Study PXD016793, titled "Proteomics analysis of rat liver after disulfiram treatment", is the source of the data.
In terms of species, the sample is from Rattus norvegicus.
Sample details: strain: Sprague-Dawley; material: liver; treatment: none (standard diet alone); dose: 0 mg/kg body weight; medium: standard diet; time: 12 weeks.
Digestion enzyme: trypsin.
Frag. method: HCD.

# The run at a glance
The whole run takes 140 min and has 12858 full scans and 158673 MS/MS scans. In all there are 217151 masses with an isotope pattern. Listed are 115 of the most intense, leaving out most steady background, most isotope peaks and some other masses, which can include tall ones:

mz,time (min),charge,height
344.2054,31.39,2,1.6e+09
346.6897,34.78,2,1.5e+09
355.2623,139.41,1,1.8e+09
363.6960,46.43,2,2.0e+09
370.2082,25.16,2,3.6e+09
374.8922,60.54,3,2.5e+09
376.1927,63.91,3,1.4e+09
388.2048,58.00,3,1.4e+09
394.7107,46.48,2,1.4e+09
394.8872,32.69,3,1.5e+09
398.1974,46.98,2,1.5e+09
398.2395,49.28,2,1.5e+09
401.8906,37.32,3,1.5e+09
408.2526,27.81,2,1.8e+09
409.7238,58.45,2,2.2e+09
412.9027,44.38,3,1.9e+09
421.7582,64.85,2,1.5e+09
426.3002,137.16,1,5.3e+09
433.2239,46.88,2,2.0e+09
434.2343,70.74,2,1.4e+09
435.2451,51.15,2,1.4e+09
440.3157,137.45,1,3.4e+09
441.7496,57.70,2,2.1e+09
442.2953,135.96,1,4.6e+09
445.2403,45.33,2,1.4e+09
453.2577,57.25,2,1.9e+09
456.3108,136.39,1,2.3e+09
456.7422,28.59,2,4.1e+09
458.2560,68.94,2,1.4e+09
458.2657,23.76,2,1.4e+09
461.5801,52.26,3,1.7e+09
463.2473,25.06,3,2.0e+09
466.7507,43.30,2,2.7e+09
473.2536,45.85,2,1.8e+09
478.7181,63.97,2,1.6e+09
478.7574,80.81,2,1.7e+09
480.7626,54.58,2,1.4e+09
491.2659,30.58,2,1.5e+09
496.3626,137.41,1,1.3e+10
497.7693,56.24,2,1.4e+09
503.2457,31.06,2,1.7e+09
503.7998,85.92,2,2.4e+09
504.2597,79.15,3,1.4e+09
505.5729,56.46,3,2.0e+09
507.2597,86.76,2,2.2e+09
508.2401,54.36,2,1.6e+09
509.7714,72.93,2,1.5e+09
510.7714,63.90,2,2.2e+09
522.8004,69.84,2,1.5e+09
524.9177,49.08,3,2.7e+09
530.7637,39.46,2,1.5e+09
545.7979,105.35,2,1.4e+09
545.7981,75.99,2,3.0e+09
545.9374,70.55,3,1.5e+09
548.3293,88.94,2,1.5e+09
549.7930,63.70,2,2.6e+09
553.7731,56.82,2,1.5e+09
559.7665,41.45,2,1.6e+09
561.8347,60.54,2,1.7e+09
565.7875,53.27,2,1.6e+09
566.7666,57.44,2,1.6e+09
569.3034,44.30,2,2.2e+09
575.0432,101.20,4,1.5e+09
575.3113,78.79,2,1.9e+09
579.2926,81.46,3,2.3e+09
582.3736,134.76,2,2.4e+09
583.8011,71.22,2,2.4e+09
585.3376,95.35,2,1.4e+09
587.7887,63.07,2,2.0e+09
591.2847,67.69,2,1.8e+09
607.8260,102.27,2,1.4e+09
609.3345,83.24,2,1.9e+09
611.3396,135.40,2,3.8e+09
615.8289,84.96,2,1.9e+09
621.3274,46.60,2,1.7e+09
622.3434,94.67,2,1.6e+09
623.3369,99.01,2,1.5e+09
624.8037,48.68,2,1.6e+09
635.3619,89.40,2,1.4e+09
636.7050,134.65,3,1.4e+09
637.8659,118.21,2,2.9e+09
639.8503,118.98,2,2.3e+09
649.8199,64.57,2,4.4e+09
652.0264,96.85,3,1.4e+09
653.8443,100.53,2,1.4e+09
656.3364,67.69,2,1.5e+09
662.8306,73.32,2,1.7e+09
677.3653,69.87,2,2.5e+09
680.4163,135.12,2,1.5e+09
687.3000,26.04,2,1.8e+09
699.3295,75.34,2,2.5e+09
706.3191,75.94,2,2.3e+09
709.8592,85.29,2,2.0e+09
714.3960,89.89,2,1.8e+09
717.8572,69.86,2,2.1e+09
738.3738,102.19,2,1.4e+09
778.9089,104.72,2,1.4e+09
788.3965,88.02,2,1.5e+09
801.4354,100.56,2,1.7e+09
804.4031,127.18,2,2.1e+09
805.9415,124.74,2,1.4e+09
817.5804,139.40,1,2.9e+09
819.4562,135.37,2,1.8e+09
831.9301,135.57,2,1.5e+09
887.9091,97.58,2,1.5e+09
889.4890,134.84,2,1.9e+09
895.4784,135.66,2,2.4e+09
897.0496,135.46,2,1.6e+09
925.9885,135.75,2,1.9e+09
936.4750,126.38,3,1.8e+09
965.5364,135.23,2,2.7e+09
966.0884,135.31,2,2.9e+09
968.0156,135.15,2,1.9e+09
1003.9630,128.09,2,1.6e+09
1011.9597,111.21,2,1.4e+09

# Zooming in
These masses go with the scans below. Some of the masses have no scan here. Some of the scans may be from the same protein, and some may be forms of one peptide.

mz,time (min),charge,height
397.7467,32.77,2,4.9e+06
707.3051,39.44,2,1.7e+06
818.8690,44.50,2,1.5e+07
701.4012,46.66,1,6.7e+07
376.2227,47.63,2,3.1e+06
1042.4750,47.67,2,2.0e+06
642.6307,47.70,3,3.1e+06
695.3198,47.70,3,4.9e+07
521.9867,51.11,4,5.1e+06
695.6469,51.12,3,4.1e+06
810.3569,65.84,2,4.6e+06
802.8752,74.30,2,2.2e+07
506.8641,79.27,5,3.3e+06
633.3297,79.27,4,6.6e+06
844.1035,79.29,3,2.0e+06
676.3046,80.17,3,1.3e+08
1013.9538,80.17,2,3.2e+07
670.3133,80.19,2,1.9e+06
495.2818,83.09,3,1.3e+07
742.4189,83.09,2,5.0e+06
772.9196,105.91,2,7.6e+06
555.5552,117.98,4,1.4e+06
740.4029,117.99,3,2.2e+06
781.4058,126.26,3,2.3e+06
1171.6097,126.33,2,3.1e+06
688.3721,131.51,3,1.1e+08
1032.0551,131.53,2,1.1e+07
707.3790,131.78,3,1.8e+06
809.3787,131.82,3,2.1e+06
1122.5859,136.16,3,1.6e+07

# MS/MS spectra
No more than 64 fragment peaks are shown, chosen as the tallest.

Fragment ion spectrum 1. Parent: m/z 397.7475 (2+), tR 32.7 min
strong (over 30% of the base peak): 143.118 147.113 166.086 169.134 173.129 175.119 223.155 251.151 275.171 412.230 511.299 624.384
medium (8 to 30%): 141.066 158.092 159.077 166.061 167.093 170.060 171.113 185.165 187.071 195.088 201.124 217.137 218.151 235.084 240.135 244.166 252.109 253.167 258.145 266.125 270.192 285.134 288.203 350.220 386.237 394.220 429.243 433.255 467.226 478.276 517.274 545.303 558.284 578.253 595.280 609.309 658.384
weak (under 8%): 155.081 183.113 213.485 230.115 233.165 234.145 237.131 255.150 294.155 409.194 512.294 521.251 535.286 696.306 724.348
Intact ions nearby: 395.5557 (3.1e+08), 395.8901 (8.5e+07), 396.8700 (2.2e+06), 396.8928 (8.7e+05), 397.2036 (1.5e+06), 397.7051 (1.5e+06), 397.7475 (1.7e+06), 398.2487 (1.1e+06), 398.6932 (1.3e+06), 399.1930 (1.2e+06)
Annotated peaks:
147.11  y1 +K
218.15  y2 +A
275.17  y3 +G
412.23  y4 +H
511.30  y5 +V
624.38  y6 +I
171.11  b2 +GL
201.12  y2-NH3
258.15  y3-NH3
394.22  y4-H2O
143.12  a2
266.13  int. HGA
294.16  int. VHG
350.22  int. IVH
Potential peptides:
- GLIVHGAK: 0.99
Source protein: Ethylmalonyl-CoA decarboxylase (Echdc1, Q6AYG5)

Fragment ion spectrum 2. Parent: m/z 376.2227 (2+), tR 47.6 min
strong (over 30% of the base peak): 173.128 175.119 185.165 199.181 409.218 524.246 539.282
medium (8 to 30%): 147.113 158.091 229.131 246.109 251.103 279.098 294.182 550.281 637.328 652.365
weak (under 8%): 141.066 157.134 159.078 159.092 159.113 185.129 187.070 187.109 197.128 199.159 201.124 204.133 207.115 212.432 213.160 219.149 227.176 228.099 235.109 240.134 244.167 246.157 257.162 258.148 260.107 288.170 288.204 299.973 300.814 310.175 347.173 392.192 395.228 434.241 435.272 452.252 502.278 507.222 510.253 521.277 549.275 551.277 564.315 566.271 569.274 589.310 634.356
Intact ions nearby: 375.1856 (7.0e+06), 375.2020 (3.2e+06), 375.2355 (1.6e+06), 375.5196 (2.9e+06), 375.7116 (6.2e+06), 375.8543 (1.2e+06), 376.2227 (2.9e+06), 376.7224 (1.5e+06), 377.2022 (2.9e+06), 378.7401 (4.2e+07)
Annotated peaks:
147.11  y1 +K
294.18  y2 +F
395.23  y3 +T
452.25  y4 +G
539.28  y5 +S
652.37  y6 +L
213.16  b2 +VL
434.24  y4-H2O
521.28  y5-H2O
634.36  y6-H2O
185.17  a2
228.10  int. SGT-H2O
246.11  int. SGT
Potential peptides:
- VLSGTFK: 0.99
Source protein: Ethylmalonyl-CoA decarboxylase (Echdc1, Q6AYG5)

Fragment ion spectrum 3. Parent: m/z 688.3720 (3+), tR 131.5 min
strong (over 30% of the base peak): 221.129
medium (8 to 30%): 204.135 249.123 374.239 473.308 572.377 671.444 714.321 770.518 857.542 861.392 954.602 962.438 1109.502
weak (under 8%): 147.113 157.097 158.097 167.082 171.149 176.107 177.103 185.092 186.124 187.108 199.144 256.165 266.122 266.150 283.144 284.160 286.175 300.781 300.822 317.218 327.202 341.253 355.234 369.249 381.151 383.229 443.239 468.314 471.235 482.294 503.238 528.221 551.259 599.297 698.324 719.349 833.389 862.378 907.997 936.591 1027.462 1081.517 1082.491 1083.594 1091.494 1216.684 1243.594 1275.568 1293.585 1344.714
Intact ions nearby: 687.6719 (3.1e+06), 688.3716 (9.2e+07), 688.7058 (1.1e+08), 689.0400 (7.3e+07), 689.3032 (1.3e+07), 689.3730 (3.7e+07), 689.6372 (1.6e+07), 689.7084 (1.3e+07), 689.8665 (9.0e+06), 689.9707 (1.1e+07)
Annotated peaks:
147.11  y1 +K
204.14  y2 +G
317.22  y3 +L
374.24  y4 +G
473.31  y5 +V
572.38  y6 +V
671.44  y7 +V
770.52  y8 +V
857.54  y9 +S
954.60  y10 +P
1216.68  y12 +DF
908.00  y17++
249.12  b2 +TF
719.35  b6
962.44  b8 +QD
1109.50  b9 +F
1293.59  b11 +PS
186.12  y2-H2O
187.11  y2-NH3
936.59  y10-H2O
1091.49  b9-H2O
1275.57  b11-H2O
221.13  a2
157.10  int. VG
167.08  int. PS-H2O
171.15  int. VV-CO
185.09  int. PS
199.14  int. VV
256.17  int. VVG
266.12  int. HQ
266.15  int. PSV-H2O
284.16  int. PSV
286.18  int. SVV
327.20  int. VGLG
355.23  int. VVVG
369.25  int. VVGL
381.15  int. HQD
383.23  int. PSVV
471.24  int. YGLH
482.29  int. PSVVV
528.22  int. HQDF
Potential peptides:
- TFYGLHQDFPSVVVVGLGK: 0.99
Source protein: Cytosol aminopeptidase (Lap3, Q68FS4)

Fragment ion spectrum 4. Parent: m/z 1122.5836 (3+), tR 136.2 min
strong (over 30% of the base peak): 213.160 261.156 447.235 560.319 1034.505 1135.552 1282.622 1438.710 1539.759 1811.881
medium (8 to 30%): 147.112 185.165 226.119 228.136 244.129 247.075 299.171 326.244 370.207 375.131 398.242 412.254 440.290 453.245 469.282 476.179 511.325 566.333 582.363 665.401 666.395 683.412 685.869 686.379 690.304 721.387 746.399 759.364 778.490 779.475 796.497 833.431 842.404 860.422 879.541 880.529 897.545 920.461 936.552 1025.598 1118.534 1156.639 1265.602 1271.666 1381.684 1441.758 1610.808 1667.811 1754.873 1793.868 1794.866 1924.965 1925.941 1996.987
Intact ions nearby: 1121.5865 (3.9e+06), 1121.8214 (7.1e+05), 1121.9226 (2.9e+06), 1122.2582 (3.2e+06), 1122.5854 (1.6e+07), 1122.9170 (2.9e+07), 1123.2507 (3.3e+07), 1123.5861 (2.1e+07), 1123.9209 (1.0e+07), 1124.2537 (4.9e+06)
Annotated peaks:
147.11  y1 +K
261.16  y2 +N
447.24  y3 +W
560.32  y4 +L
746.40  y5 +W
833.43  y6 +S
920.46  y7 +S
1034.51  y8 +N
1135.55  y9 +T
1282.62  y10 +F
1381.68  y11 +V
1438.71  y12 +G
1539.76  y13 +T
1610.81  y14 +A
1667.81  y15 +G
1811.88  y17 +GS
1924.97  y18 +L
213.16  b2 +VI
326.24  b3 +I
440.29  b4 +N
511.33  b5 +A
582.36  b6 +A
683.41  b7 +T
796.50  b8 +L
897.55  b9 +T
1025.60  b11 +GA
1156.64  b12 +M
1271.67  b13 +D
1441.76  b15 +VA
244.13  y2-NH3
1118.53  y9-NH3
1265.60  y10-NH3
1793.87  y17-H2O
1794.87  y17-NH3
665.40  b7-H2O
778.49  b8-H2O
779.48  b8-NH3
879.54  b9-H2O
936.55  b10-H2O
185.17  a2
228.14  int. IN
247.08  int. MD
299.17  int. INA
370.21  int. INAA
375.13  int. GAMD
412.25  int. IINA
Potential peptides:
- VIINAATLTGAMDVALGSGATGVFTNSSWLWNK: 0.99
Source protein: Cytosol aminopeptidase (Lap3, Q68FS4)

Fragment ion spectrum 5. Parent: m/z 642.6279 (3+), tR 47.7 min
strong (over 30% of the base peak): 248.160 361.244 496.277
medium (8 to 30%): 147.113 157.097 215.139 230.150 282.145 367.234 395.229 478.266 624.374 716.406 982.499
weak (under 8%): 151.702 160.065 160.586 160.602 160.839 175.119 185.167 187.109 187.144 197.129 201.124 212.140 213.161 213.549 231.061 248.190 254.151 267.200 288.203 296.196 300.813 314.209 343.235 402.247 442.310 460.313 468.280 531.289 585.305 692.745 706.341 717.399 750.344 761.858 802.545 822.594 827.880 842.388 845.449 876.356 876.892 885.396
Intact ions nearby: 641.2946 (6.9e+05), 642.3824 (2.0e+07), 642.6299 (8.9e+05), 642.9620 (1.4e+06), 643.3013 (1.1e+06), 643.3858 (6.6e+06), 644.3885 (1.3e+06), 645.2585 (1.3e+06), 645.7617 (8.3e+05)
Annotated peaks:
175.12  y1 +R
288.20  y2 +I
402.25  y3 +N
531.29  y4 +E
716.41  y6 +GK
845.45  y7 +E
982.50  y8 +H
706.34  y11++ +ENW
827.88  y13++ +DQ
885.40  y14++ +D
157.10  b2 +GV
761.86  y12-NH3++
876.89  y14-NH3++
Potential peptides:
- GVDDQENWHEGKENIR: 0.99
Source protein: Cytosol aminopeptidase (Lap3, Q68FS4)

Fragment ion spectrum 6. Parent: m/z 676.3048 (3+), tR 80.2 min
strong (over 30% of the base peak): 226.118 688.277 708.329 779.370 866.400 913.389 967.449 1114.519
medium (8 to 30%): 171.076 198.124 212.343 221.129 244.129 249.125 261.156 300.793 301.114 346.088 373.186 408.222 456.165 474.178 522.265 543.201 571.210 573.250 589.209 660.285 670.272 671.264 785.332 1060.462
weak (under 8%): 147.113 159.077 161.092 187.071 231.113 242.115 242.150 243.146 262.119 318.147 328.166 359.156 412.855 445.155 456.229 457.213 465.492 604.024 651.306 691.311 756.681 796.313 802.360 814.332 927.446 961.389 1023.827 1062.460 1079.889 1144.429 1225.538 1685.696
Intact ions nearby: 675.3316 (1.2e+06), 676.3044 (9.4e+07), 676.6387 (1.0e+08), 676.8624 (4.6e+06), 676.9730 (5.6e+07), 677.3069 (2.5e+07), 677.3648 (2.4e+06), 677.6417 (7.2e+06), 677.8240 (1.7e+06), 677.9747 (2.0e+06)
Annotated peaks:
147.11  y1 +K
261.16  y2 +N
408.22  y3 +F
522.27  y4 +N
651.31  y5 +E
708.33  y6 +G
779.37  y7 +A
866.40  y8 +S
967.45  y9 +T
1114.52  y10 +F
244.13  b2 +DK
359.16  b3 +D
474.18  b4 +D
589.21  b5 +D
688.28  b6 +V
785.33  b7 +P
913.39  b8 +Q
1060.46  b9 +F
660.29  b12++ +TSA
243.15  y2-H2O
691.31  y6-NH3
1225.54  y11-NH3
226.12  b2-H2O
171.08  b3-H2O++
456.17  b4-H2O
670.27  b6-H2O
159.08  int. SA
187.07  int. GE
221.13  int. FT-CO
231.11  int. FT-H2O
249.13  int. FT
262.12  int. NF
301.11  int. GEN
346.09  int. DDD
373.19  int. PQF
445.16  int. DDDV
Potential peptides:
- DKDDDVPQFTSAGENFNK: 0.99
Source protein: Cytosol aminopeptidase (Lap3, Q68FS4)

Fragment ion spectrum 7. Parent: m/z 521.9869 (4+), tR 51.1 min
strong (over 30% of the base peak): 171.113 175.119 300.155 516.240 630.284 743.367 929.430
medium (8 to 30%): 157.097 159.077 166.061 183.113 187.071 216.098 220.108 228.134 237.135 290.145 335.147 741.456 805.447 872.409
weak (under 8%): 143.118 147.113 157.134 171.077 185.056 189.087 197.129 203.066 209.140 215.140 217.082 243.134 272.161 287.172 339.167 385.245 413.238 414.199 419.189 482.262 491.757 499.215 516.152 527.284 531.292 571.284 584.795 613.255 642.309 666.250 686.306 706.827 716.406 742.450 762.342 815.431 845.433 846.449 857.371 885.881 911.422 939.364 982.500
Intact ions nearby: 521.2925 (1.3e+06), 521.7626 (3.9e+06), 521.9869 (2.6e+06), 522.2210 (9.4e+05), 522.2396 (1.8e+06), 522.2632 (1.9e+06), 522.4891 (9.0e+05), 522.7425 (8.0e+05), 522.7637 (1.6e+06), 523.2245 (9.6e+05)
Relative to scan 5, the neutral mass is about 159.06 Da heavier. Shared peaks include that scan's y1, y4, y6, y7 and y8.
Annotated peaks:
175.12  y1 +R
531.29  y4 +ENI
716.41  y6 +GK
845.43  y7 +E
982.50  y8 +H
491.76  y8++
584.80  y9++ +W
642.31  y10++ +N(deam)
706.83  y11++ +E
885.88  y14++ +DDQ
159.08  b2 +SA
216.10  b3 +G
762.34  y12-NH3++
Potential peptides:
- SAGVDDQEN(deam)WHEGKENIR: 0.90
Source protein: Cytosol aminopeptidase (Lap3, Q68FS4)

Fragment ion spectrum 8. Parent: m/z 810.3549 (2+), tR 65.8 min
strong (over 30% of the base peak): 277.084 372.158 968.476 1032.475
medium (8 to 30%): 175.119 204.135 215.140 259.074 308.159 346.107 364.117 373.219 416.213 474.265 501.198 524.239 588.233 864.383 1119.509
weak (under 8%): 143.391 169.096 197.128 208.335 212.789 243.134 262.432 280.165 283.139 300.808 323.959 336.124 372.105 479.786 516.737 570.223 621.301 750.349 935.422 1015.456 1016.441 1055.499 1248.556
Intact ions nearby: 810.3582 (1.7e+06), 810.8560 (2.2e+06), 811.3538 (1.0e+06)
Annotated peaks:
175.12  y1 +R
373.22  y3 +PT
474.27  y4 +T
621.30  y5 +M(ox)
750.35  y6 +E
864.38  y7 +N
935.42  y8 +A
1032.48  y9 +P
516.74  y9++
1119.51  y10 +S
1248.56  y11 +E
372.16  b3 +(pyro)-QLM(ox)
501.20  b4 +E
588.23  b5 +S
968.48  y9-CH4SO
1015.46  y9-NH3
308.16  b3-CH4SO
570.22  b5-H2O
197.13  a2
169.10  int. PA
259.07  int. M(ox)E-H2O
277.08  int. M(ox)E
283.14  int. PAN
346.11  int. M(ox)ES-H2O
364.12  int. M(ox)ES
Potential peptides:
- (pyro)-QLM(ox)ESPANEM(ox)TPTR: 0.99
Source protein: Cytosol aminopeptidase (Lap3, Q68FS4)

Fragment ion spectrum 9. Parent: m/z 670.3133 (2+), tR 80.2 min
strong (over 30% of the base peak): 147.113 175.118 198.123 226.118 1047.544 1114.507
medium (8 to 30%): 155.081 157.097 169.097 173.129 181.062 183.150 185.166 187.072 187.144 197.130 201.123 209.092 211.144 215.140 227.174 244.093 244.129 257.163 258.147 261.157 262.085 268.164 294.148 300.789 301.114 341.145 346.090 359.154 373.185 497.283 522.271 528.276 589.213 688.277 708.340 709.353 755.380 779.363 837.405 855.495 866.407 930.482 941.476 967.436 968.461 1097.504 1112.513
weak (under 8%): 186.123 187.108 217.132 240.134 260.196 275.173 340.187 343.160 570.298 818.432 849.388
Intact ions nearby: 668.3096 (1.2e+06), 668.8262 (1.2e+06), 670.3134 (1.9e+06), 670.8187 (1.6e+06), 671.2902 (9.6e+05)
Compared with scan 6, the neutral mass is about 687.28 Da lighter. The peaks in common include that scan's y1, y2, y4, y6, y7, y8, y9 and y10. Shifted by that mass: scan 6's b9 to 373.19 (b3 here).
Annotated peaks:
147.11  y1 +K
261.16  y2 +N
522.27  y4 +NF
708.34  y6 +GE
779.36  y7 +A
866.41  y8 +S
967.44  y9 +T
1114.51  y10 +F
226.12  b2 +PQ
373.19  b3 +F
244.13  y2-NH3
849.39  y8-NH3
1097.50  y10-NH3
209.09  b2-NH3
198.12  a2
301.11  int. GEN
Potential peptides:
- PQFTSAGENFNK: 0.90
Source protein: Cytosol aminopeptidase (Lap3, Q68FS4)

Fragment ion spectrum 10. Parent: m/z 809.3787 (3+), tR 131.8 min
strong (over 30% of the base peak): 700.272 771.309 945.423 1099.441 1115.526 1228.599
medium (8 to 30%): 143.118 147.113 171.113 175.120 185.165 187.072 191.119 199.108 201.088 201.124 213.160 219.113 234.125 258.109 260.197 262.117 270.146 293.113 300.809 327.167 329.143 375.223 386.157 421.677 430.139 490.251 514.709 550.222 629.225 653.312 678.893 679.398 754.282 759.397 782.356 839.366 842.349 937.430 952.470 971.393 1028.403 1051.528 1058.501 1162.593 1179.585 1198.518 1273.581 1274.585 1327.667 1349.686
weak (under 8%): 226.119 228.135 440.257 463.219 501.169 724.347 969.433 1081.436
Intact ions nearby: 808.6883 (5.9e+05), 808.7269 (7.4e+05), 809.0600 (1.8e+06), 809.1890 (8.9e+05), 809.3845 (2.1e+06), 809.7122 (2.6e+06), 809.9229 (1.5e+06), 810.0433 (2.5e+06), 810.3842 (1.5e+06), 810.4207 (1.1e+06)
Annotated peaks:
147.11  y1 +K
260.20  y2 +L
375.22  y3 +D
490.25  y4 +D
653.31  y5 +Y
327.17  y5++
782.36  y6 +E
945.42  y7 +Y
1058.50  y8 +L
1115.53  y9 +G
1228.60  y10 +L
1327.67  y11 +V
430.14  b4
501.17  b5 +A
629.23  b6 +Q
700.27  b7 +A
771.31  b8 +A
842.35  b9 +A
971.39  b10 +E
1028.40  b11 +G
1099.44  b12 +A
1198.52  b13 +V
754.28  b8-NH3
1081.44  b12-H2O
143.12  int. AV-CO
171.11  int. AV
185.17  int. VL-CO
187.07  int. DA
201.09  int. AE
213.16  int. VL
228.14  int. GAV
258.11  int. AEG
293.11  int. YE
329.14  int. AAEG
463.22  int. GLYE
Potential peptides:
- PC(cam)GDAQAAAEGAVLGLYEYDDLK: 0.99
Source protein: Cytosol aminopeptidase (Lap3, Q68FS4)

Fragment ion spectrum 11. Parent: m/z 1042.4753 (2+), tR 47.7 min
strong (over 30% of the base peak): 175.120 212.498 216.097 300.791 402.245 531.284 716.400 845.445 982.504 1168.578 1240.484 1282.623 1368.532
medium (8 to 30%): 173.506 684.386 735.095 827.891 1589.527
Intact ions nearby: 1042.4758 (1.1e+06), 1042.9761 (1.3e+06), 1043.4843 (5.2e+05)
Relative to scan 7, the neutral mass is about 0.98 Da lighter. Recurring here: scan 7's b3, y1, y4, y6, y7 and y8.
Annotated peaks:
175.12  y1 +R
402.25  y3 +NI
531.28  y4 +E
716.40  y6 +GK
845.45  y7 +E
982.50  y8 +H
1168.58  y9 +W
1282.62  y10 +N
827.89  y13++ +DQE
216.10  b3 +SAG
1368.53  b12
Potential peptides:
- SAGVDDQENWHEGKENIR: 0.99
Source protein: Cytosol aminopeptidase (Lap3, Q68FS4)

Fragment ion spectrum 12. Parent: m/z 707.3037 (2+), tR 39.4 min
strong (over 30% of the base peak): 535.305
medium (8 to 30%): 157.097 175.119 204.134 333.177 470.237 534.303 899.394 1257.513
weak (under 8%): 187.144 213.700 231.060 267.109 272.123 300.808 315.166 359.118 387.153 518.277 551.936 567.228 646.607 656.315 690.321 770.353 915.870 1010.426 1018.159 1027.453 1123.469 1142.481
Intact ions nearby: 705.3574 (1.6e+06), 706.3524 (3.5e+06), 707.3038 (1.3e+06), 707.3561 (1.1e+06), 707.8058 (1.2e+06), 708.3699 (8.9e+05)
Relative to scan 5, the neutral mass is about 512.27 Da lighter. Recurring here: scan 5's b2. Shifted by that mass: that scan's y6 to 204.13 (y2 here), y7 to 333.18 (y3 here), y8 to 470.24 (y4 here).
Annotated peaks:
204.13  y2 +GK
333.18  y3 +E
470.24  y4 +H
656.32  y5 +W
770.35  y6 +N
899.39  y7 +E
1027.45  y8 +Q
1142.48  y9 +D
1257.51  y10 +D
157.10  b2 +GV
272.12  b3 +D
387.15  b4 +D
315.17  y3-H2O
1010.43  y8-NH3
359.12  int. DDQ
567.23  int. ENWH
Potential peptides:
- GVDDQENWHEGK: 0.99
Source protein: Cytosol aminopeptidase (Lap3, Q68FS4)

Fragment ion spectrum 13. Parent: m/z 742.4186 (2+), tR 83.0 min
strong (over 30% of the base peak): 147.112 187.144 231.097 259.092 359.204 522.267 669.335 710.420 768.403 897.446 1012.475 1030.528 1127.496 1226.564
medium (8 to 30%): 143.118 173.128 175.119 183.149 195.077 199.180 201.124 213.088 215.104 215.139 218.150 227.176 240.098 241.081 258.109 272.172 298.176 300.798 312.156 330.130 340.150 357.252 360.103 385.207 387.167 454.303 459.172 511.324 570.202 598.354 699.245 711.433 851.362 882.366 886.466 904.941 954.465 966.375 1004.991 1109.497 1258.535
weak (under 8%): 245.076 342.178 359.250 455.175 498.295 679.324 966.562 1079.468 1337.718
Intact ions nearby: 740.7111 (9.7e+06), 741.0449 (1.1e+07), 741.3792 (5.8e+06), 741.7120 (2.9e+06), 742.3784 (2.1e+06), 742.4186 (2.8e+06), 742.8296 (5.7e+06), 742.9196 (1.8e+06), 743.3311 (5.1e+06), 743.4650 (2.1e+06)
Annotated peaks:
147.11  y1 +K
357.25  y3 +PL
454.30  y4 +P
511.32  y5 +G
598.35  y6 +S
711.43  y7 +I
886.47  b7
1030.53  b9 +SG
1337.72  b12 +PPL
710.42  precursor-CH4SO++
Potential peptides:
- LREM(ox)LNISGPPLK: 0.90
Source protein: Cytosol aminopeptidase (Lap3, Q68FS4)

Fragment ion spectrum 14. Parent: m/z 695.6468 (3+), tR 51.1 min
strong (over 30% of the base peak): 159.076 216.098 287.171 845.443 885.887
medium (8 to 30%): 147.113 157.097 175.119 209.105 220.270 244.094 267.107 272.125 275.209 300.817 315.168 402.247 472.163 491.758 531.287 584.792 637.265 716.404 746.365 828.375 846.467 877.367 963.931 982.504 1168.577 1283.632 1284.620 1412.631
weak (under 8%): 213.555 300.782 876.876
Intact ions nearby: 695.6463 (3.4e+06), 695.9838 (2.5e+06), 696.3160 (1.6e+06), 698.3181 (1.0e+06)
The same neutral mass as scan 7, in a different charge state and at about the same time. Shared peaks include that scan's y1, y4, y6, y7, y8, y8++, y9++ and y14++.
Annotated peaks:
175.12  y1 +R
402.25  y3 +NI
531.29  y4 +E
716.40  y6 +GK
845.44  y7 +E
982.50  y8 +H
491.76  y8++
1168.58  y9 +W
584.79  y9++
1283.63  y10 +N(deam)
1412.63  y11 +E
828.38  y13++ +DQ
885.89  y14++ +D
963.93  y16++ +GV
159.08  b2 +SA
216.10  b3 +G
315.17  b4 +V
876.88  y14-H2O++
877.37  y14-NH3++
287.17  a4
157.10  int. GV
244.09  int. DQ
267.11  int. HE
272.13  int. GVD
Potential peptides:
- SAGVDDQEN(deam)WHEGKENIR: 0.90
- SAGVDDQ(deam)ENWHEGKENIR: 0.05
Source protein: Cytosol aminopeptidase (Lap3, Q68FS4)

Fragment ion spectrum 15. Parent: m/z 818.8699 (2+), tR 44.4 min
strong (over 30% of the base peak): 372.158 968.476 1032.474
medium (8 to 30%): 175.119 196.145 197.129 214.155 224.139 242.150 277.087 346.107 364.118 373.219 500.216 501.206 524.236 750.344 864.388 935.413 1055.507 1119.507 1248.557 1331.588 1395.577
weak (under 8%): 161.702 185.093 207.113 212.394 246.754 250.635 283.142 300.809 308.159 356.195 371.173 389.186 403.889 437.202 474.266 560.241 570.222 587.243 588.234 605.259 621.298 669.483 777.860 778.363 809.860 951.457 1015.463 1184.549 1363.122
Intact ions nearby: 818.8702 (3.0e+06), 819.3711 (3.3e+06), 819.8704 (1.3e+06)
Relative to scan 8, the neutral mass is about 17.03 Da heavier. Shared peaks include scan 8's y3, y4, y5, y6, y7, y9, y10 and y11. Shifted by that mass: scan 8's b3 to 389.19, b5 to 605.26.
Annotated peaks:
175.12  y1 +R
373.22  y3 +PT
474.27  y4 +T
621.30  y5 +M(ox)
750.34  y6 +E
864.39  y7 +N
1032.47  y9 +PA
1119.51  y10 +S
1248.56  y11 +E
1395.58  y12 +M(ox)
242.15  b2 +QL
389.19  b3 +M(ox)
605.26  b5 +ES
356.20  y3-NH3
968.48  y9-CH4SO
1055.51  y10-CH4SO
1184.55  y11-CH4SO
1331.59  y12-CH4SO
224.14  b2-H2O
371.17  b3-H2O
372.16  b3-NH3
500.22  b4-H2O
501.21  b4-NH3
587.24  b5-H2O
588.23  b5-NH3
214.16  a2
809.86  precursor-H2O++
185.09  int. SP
277.09  int. M(ox)E
283.14  int. PAN
346.11  int. M(ox)ES-H2O
364.12  int. M(ox)ES
Potential peptides:
- QLM(ox)ESPANEM(ox)TPTR: 0.99
Source protein: Cytosol aminopeptidase (Lap3, Q68FS4)

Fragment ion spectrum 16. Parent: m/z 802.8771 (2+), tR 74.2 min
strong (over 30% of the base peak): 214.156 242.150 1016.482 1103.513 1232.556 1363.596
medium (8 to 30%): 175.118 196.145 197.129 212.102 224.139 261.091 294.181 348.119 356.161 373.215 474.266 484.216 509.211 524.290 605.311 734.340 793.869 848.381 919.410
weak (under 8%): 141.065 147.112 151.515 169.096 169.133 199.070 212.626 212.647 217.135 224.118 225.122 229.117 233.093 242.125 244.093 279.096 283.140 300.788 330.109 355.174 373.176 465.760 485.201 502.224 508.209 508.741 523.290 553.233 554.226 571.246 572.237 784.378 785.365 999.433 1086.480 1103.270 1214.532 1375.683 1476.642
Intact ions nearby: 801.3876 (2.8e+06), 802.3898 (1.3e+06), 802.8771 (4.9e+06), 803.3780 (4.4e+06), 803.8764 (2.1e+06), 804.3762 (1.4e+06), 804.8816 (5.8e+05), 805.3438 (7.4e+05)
Compared with scan 15, the neutral mass is about 31.99 Da lighter. The peaks in common include that scan's b2, y1, y3 and y4. Moved by the same mass: that scan's y12 to 1363.60.
Annotated peaks:
175.12  y1 +R
373.22  y3 +PT
474.27  y4 +T
605.31  y5 +M
734.34  y6 +E
848.38  y7 +N
1016.48  y9 +PA
508.74  y9++
1103.51  y10 +S
1232.56  y11 +E
1363.60  y12 +M
242.15  b2 +QL
502.22  b4 +ME
1086.48  y10-NH3
224.14  b2-H2O
225.12  b2-NH3
355.17  b3-H2O
356.16  b3-NH3
484.22  b4-H2O
485.20  b4-NH3
571.25  b5-H2O
572.24  b5-NH3
1214.53  b11-H2O
214.16  a2
793.87  precursor-H2O++
169.10  int. PA
233.09  int. MT
244.09  int. NE
261.09  int. ME
283.14  int. PAN
330.11  int. MES-H2O
348.12  int. MES
Potential peptides:
- QLMESPANEMTPTR: 0.99
Source protein: Cytosol aminopeptidase (Lap3, Q68FS4)

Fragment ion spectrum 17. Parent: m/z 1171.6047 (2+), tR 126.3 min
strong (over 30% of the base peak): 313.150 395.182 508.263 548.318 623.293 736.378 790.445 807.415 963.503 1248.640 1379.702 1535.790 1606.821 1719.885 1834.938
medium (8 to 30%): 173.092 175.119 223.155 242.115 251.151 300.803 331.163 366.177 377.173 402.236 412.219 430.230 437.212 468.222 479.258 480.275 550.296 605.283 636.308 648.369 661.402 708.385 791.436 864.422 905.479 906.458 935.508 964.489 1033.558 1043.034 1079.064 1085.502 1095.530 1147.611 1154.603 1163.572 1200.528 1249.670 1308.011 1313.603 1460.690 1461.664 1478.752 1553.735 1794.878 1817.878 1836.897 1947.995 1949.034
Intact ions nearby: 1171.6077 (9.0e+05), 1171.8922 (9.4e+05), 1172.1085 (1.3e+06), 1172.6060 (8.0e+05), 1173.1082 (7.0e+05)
Annotated peaks:
175.12  y1 +R
548.32  y4 +PYL
661.40  y5 +I
790.45  y6 +E
905.48  y7 +D
1033.56  y8 +K
1147.61  y9 +N
1248.64  y10 +T
1379.70  y11 +M
1478.75  y12 +V
1535.79  y13 +G
1606.82  y14 +A
1719.89  y15 +I
1834.94  y16 +D
1948.00  y17 +L
1043.03  y18++ +H
395.18  b3 +WAH
508.26  b4 +L
623.29  b5 +D
736.38  b6 +I
807.42  b7 +A
864.42  b8 +G
963.50  b9 +V
1794.88  b16
1817.88  y16-NH3
377.17  b3-H2O
605.28  b5-H2O
708.39  a6
935.51  a9
223.16  int. HL-CO
251.15  int. HL
366.18  int. HLD
437.21  int. AHLD
479.26  int. HLDI
Potential peptides:
- WAHLDIAGVMTNKDEIPYLR: 0.99
Source protein: Cytosol aminopeptidase (Lap3, Q68FS4)

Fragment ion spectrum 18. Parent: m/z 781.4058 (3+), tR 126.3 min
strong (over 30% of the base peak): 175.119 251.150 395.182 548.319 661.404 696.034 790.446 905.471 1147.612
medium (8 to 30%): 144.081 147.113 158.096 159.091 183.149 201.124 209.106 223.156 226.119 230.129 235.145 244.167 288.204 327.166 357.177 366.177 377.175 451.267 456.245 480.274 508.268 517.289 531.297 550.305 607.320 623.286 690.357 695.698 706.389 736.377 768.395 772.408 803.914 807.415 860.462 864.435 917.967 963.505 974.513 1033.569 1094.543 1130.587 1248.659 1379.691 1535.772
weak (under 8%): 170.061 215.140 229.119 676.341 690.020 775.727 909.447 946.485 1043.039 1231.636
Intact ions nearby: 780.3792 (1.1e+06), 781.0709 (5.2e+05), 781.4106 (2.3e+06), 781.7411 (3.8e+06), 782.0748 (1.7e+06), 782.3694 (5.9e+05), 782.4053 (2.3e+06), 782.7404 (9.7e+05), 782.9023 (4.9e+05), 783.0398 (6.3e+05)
Same neutral mass as scan 17, at another charge and at about the same time. Shared peaks include that scan's y6, y7, y8, y9, y10, y11, y13 and y18++.
Annotated peaks:
175.12  y1 +R
288.20  y2 +L
451.27  y3 +Y
548.32  y4 +P
661.40  y5 +I
790.45  y6 +E
905.47  y7 +D
1033.57  y8 +K
517.29  y8++
1147.61  y9 +N
1248.66  y10 +T
1379.69  y11 +M
690.36  y11++
1535.77  y13 +GV
768.40  y13++
803.91  y14++ +A
860.46  y15++ +I
917.97  y16++ +D
974.51  y17++ +L
1043.04  y18++ +H
695.70  y18+++
395.18  b3 +WAH
508.27  b4 +L
623.29  b5 +D
736.38  b6 +I
807.42  b7 +A
864.44  b8 +G
963.51  b9 +V
1094.54  b10 +M
946.49  b17++
531.30  y4-NH3
1130.59  y9-NH3
1231.64  y10-NH3
909.45  y16-NH3++
377.18  b3-H2O
230.13  a2
480.27  a4
775.73  precursor-NH3+++
201.12  int. LD-CO
223.16  int. HL-CO
229.12  int. LD
251.15  int. HL
357.18  int. DIAG
366.18  int. HLD
159.09  imm. W
696.03  y18+++ iso1
Potential peptides:
- WAHLDIAGVMTNKDEIPYLR: 0.99
Source protein: Cytosol aminopeptidase (Lap3, Q68FS4)

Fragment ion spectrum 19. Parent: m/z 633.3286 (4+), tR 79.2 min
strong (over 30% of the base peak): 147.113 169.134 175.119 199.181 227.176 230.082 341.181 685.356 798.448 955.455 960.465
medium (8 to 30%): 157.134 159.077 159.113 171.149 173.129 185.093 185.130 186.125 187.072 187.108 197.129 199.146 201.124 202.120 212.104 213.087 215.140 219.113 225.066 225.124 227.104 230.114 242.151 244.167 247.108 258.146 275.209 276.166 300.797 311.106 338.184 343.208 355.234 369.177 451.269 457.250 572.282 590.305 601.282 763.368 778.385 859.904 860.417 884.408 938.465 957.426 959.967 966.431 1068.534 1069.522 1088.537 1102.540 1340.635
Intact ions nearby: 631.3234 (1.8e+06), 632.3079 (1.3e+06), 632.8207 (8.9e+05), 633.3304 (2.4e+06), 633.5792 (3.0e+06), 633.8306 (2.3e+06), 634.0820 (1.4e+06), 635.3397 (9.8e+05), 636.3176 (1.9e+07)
Annotated peaks:
147.11  y1 +K
275.21  y2 +K
1102.54  y9
1340.64  y11 +TH
778.39  y13++ +NT
859.90  y14++ +Y
959.97  y16++ +SL
1088.54  y19++ +TGV
227.18  b2 +IL
355.23  b3 +Q
199.18  a2
258.15  int. TGV
960.47  y16++ iso1
Potential peptides:
- ILQTGVSLYNTTHGFHEEEVKK: 0.90
Source protein: Ethylmalonyl-CoA decarboxylase (Echdc1, Q6AYG5)

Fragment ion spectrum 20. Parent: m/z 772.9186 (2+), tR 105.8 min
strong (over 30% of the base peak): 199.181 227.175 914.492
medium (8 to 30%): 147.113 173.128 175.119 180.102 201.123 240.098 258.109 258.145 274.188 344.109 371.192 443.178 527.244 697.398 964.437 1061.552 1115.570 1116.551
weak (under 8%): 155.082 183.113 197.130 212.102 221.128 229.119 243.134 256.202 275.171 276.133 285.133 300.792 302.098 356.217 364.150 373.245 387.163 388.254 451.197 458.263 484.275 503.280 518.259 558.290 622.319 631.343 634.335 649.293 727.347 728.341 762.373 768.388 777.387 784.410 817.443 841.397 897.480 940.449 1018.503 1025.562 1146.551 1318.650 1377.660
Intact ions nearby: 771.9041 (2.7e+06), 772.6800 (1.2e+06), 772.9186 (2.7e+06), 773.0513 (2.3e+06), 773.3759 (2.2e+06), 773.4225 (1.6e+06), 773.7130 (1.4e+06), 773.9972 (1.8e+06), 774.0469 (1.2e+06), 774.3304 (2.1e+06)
Annotated peaks:
147.11  y1 +K
275.17  y2 +Q
388.25  y3 +L
503.28  y4 +D
817.44  y8
914.49  y9 +P
1061.55  y10 +F
1318.65  y12 +EQ
227.18  b2 +IL
356.22  b3 +E
484.28  b4 +Q
631.34  b5 +F
258.15  y2-NH3
768.39  b7-NH3
199.18  a2
155.08  int. PG
173.13  int. SI-CO
183.11  int. SI-H2O
201.12  int. SI
212.10  int. PGG
229.12  int. ID
240.10  int. EQ-H2O
243.13  int. LE
258.11  int. EQ
276.13  int. QF
371.19  int. LEQ
518.26  int. LEQF
527.24  int. PGGSID
Potential peptides:
- ILEQFPGGSIDLQK: 0.99
Source protein: Ethylmalonyl-CoA decarboxylase (Echdc1, Q6AYG5)

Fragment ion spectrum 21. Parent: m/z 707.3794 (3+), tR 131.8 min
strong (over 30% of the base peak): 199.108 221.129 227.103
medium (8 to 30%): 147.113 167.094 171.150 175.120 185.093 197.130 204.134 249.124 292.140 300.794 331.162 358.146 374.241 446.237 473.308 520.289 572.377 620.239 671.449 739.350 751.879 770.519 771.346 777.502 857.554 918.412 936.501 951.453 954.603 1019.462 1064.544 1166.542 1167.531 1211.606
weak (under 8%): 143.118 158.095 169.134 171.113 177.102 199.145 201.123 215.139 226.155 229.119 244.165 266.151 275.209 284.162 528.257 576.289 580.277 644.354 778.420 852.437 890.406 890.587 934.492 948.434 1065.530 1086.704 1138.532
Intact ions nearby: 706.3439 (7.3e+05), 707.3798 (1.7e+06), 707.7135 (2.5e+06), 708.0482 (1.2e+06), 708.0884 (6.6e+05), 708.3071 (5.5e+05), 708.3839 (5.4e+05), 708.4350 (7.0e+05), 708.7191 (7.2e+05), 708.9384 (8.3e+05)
Against scan 3, this peptide measures about 57.02 Da heavier. Recurring here: scan 3's y2, y4, y5, y6, y7, y8, y9 and y10. Shifted by that mass, divided by the ion's charge: that scan's b8 to 1019.46, b9 to 1166.54, y17++ to 936.50.
Annotated peaks:
147.11  y1 +K
204.13  y2 +G
374.24  y4 +GL
473.31  y5 +V
572.38  y6 +V
671.45  y7 +V
770.52  y8 +V
857.55  y9 +S
954.60  y10 +P
936.50  y17++
249.12  b2 +TF
1019.46  b8
1166.54  b9 +F
221.13  a2
1138.53  a9
266.15  int. PSV-H2O
284.16  int. PSV
528.26  int. YGLH(cam)
Potential peptides:
- TFYGLH(cam)QDFPSVVVVGLGK: 0.65
Source protein: Cytosol aminopeptidase (Lap3, Q68FS4), if the peptide is right

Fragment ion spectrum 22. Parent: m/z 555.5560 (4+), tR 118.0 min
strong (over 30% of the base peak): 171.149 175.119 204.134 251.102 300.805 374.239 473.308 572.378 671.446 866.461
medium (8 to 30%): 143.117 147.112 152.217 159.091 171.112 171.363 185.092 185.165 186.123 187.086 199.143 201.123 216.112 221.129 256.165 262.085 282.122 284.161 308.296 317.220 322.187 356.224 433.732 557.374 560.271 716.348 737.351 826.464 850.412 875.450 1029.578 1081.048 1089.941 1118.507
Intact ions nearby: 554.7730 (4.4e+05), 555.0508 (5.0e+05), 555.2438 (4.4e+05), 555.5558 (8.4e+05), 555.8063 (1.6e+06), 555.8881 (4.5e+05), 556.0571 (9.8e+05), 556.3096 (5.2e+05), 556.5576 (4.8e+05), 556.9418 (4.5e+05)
Against scan 3, this peptide measures about 156.10 Da heavier. Recurring here: that scan's y1, y2, y3, y4, y5, y6 and y7. Moved by the same mass: that scan's b6 to 875.45 (b7 here).
Annotated peaks:
147.11  y1 +K
204.13  y2 +G
317.22  y3 +L
374.24  y4 +G
473.31  y5 +V
572.38  y6 +V
671.45  y7 +V
826.46  y16++
875.45  b7
186.12  y2-H2O
716.35  b12-H2O++
256.17  int. VVG
284.16  int. PSV
Potential peptides:
- RTFYGLHQDFPSVVVVGLGK: 0.90
Source protein: Cytosol aminopeptidase (Lap3, Q68FS4)

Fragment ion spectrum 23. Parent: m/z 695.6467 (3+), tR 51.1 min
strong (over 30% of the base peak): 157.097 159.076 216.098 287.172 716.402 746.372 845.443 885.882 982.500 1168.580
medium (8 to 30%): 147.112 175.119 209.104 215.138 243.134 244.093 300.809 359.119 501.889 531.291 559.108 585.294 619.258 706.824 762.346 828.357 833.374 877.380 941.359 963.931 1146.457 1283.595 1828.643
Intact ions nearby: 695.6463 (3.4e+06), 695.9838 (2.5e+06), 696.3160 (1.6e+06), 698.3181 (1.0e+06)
The same neutral mass as scan 7, in a different charge state and at about the same time. The peaks in common include that scan's b3, y1, y4, y6, y7, y8, y11++ and y14++.
Annotated peaks:
175.12  y1 +R
531.29  y4 +ENI
716.40  y6 +GK
845.44  y7 +E
982.50  y8 +H
1168.58  y9 +W
1283.60  y10 +N(deam)
706.82  y11++ +E
885.88  y14++ +DDQ
963.93  y16++ +GV
159.08  b2 +SA
216.10  b3 +G
762.35  y12-NH3++
877.38  y14-NH3++
157.10  int. GV
244.09  int. DQ
359.12  int. DDQ
Potential peptides:
- SAGVDDQEN(deam)WHEGKENIR: 0.95
Source protein: Cytosol aminopeptidase (Lap3, Q68FS4)

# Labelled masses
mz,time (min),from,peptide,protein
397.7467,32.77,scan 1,GLIVHGAK,Echdc1
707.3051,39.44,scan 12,GVDDQENWHEGK,Lap3
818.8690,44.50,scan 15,QLM(ox)ESPANEM(ox)TPTR,Lap3
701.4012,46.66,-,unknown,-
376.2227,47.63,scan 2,VLSGTFK,Echdc1
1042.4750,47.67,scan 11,SAGVDDQENWHEGKENIR,Lap3
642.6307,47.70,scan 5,GVDDQENWHEGKENIR,Lap3
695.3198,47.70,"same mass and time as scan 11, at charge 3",SAGVDDQENWHEGKENIR,Lap3
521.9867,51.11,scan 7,SAGVDDQEN(deam)WHEGKENIR,Lap3
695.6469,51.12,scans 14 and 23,SAGVDDQEN(deam)WHEGKENIR,Lap3
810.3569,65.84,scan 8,(pyro)-QLM(ox)ESPANEM(ox)TPTR,Lap3
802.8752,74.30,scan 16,QLMESPANEMTPTR,Lap3
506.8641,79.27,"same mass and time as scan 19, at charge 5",ILQTGVSLYNTTHGFHEEEVKK,Echdc1
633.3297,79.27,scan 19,ILQTGVSLYNTTHGFHEEEVKK,Echdc1
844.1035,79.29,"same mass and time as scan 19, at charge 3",ILQTGVSLYNTTHGFHEEEVKK,Echdc1
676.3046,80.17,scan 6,DKDDDVPQFTSAGENFNK,Lap3
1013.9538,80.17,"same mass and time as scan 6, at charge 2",DKDDDVPQFTSAGENFNK,Lap3
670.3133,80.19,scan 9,PQFTSAGENFNK,Lap3
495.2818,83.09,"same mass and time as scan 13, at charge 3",LREM(ox)LNISGPPLK,Lap3
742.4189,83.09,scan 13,LREM(ox)LNISGPPLK,Lap3
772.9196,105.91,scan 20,ILEQFPGGSIDLQK,Echdc1
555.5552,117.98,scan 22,RTFYGLHQDFPSVVVVGLGK,Lap3
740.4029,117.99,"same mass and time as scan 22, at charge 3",RTFYGLHQDFPSVVVVGLGK,Lap3
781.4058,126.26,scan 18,WAHLDIAGVMTNKDEIPYLR,Lap3
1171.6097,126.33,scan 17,WAHLDIAGVMTNKDEIPYLR,Lap3
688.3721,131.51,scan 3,TFYGLHQDFPSVVVVGLGK,Lap3
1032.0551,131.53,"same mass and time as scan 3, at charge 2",TFYGLHQDFPSVVVVGLGK,Lap3
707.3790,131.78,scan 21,TFYGLH(cam)QDFPSVVVVGLGK (uncertain),"Lap3, if the peptide is right"
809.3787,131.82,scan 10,PC(cam)GDAQAAAEGAVLGLYEYDDLK,Lap3
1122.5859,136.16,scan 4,VIINAATLTGAMDVALGSGATGVFTNSSWLWNK,Lap3

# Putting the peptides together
- Scans 1, 2, 19 and 20: 4 peptides of Ethylmalonyl-CoA decarboxylase (Echdc1, Q6AYG5). These scans cover residues 16-51, 93-100 and 203-209 of its 299 residues.
- Scans 3, 4, 5, 6, 7, 8, 9, 10, 11, 12, 13, 14, 15, 16, 17, 18, 22 and 23: 12 peptides of Cytosol aminopeptidase (Lap3, Q68FS4). These scans cover residues 44-61, 67-79, 84-103, 105-122, 144-166, 201-214, 385-417 and 477-496 of its 519 residues. Scan 21 may belong here too.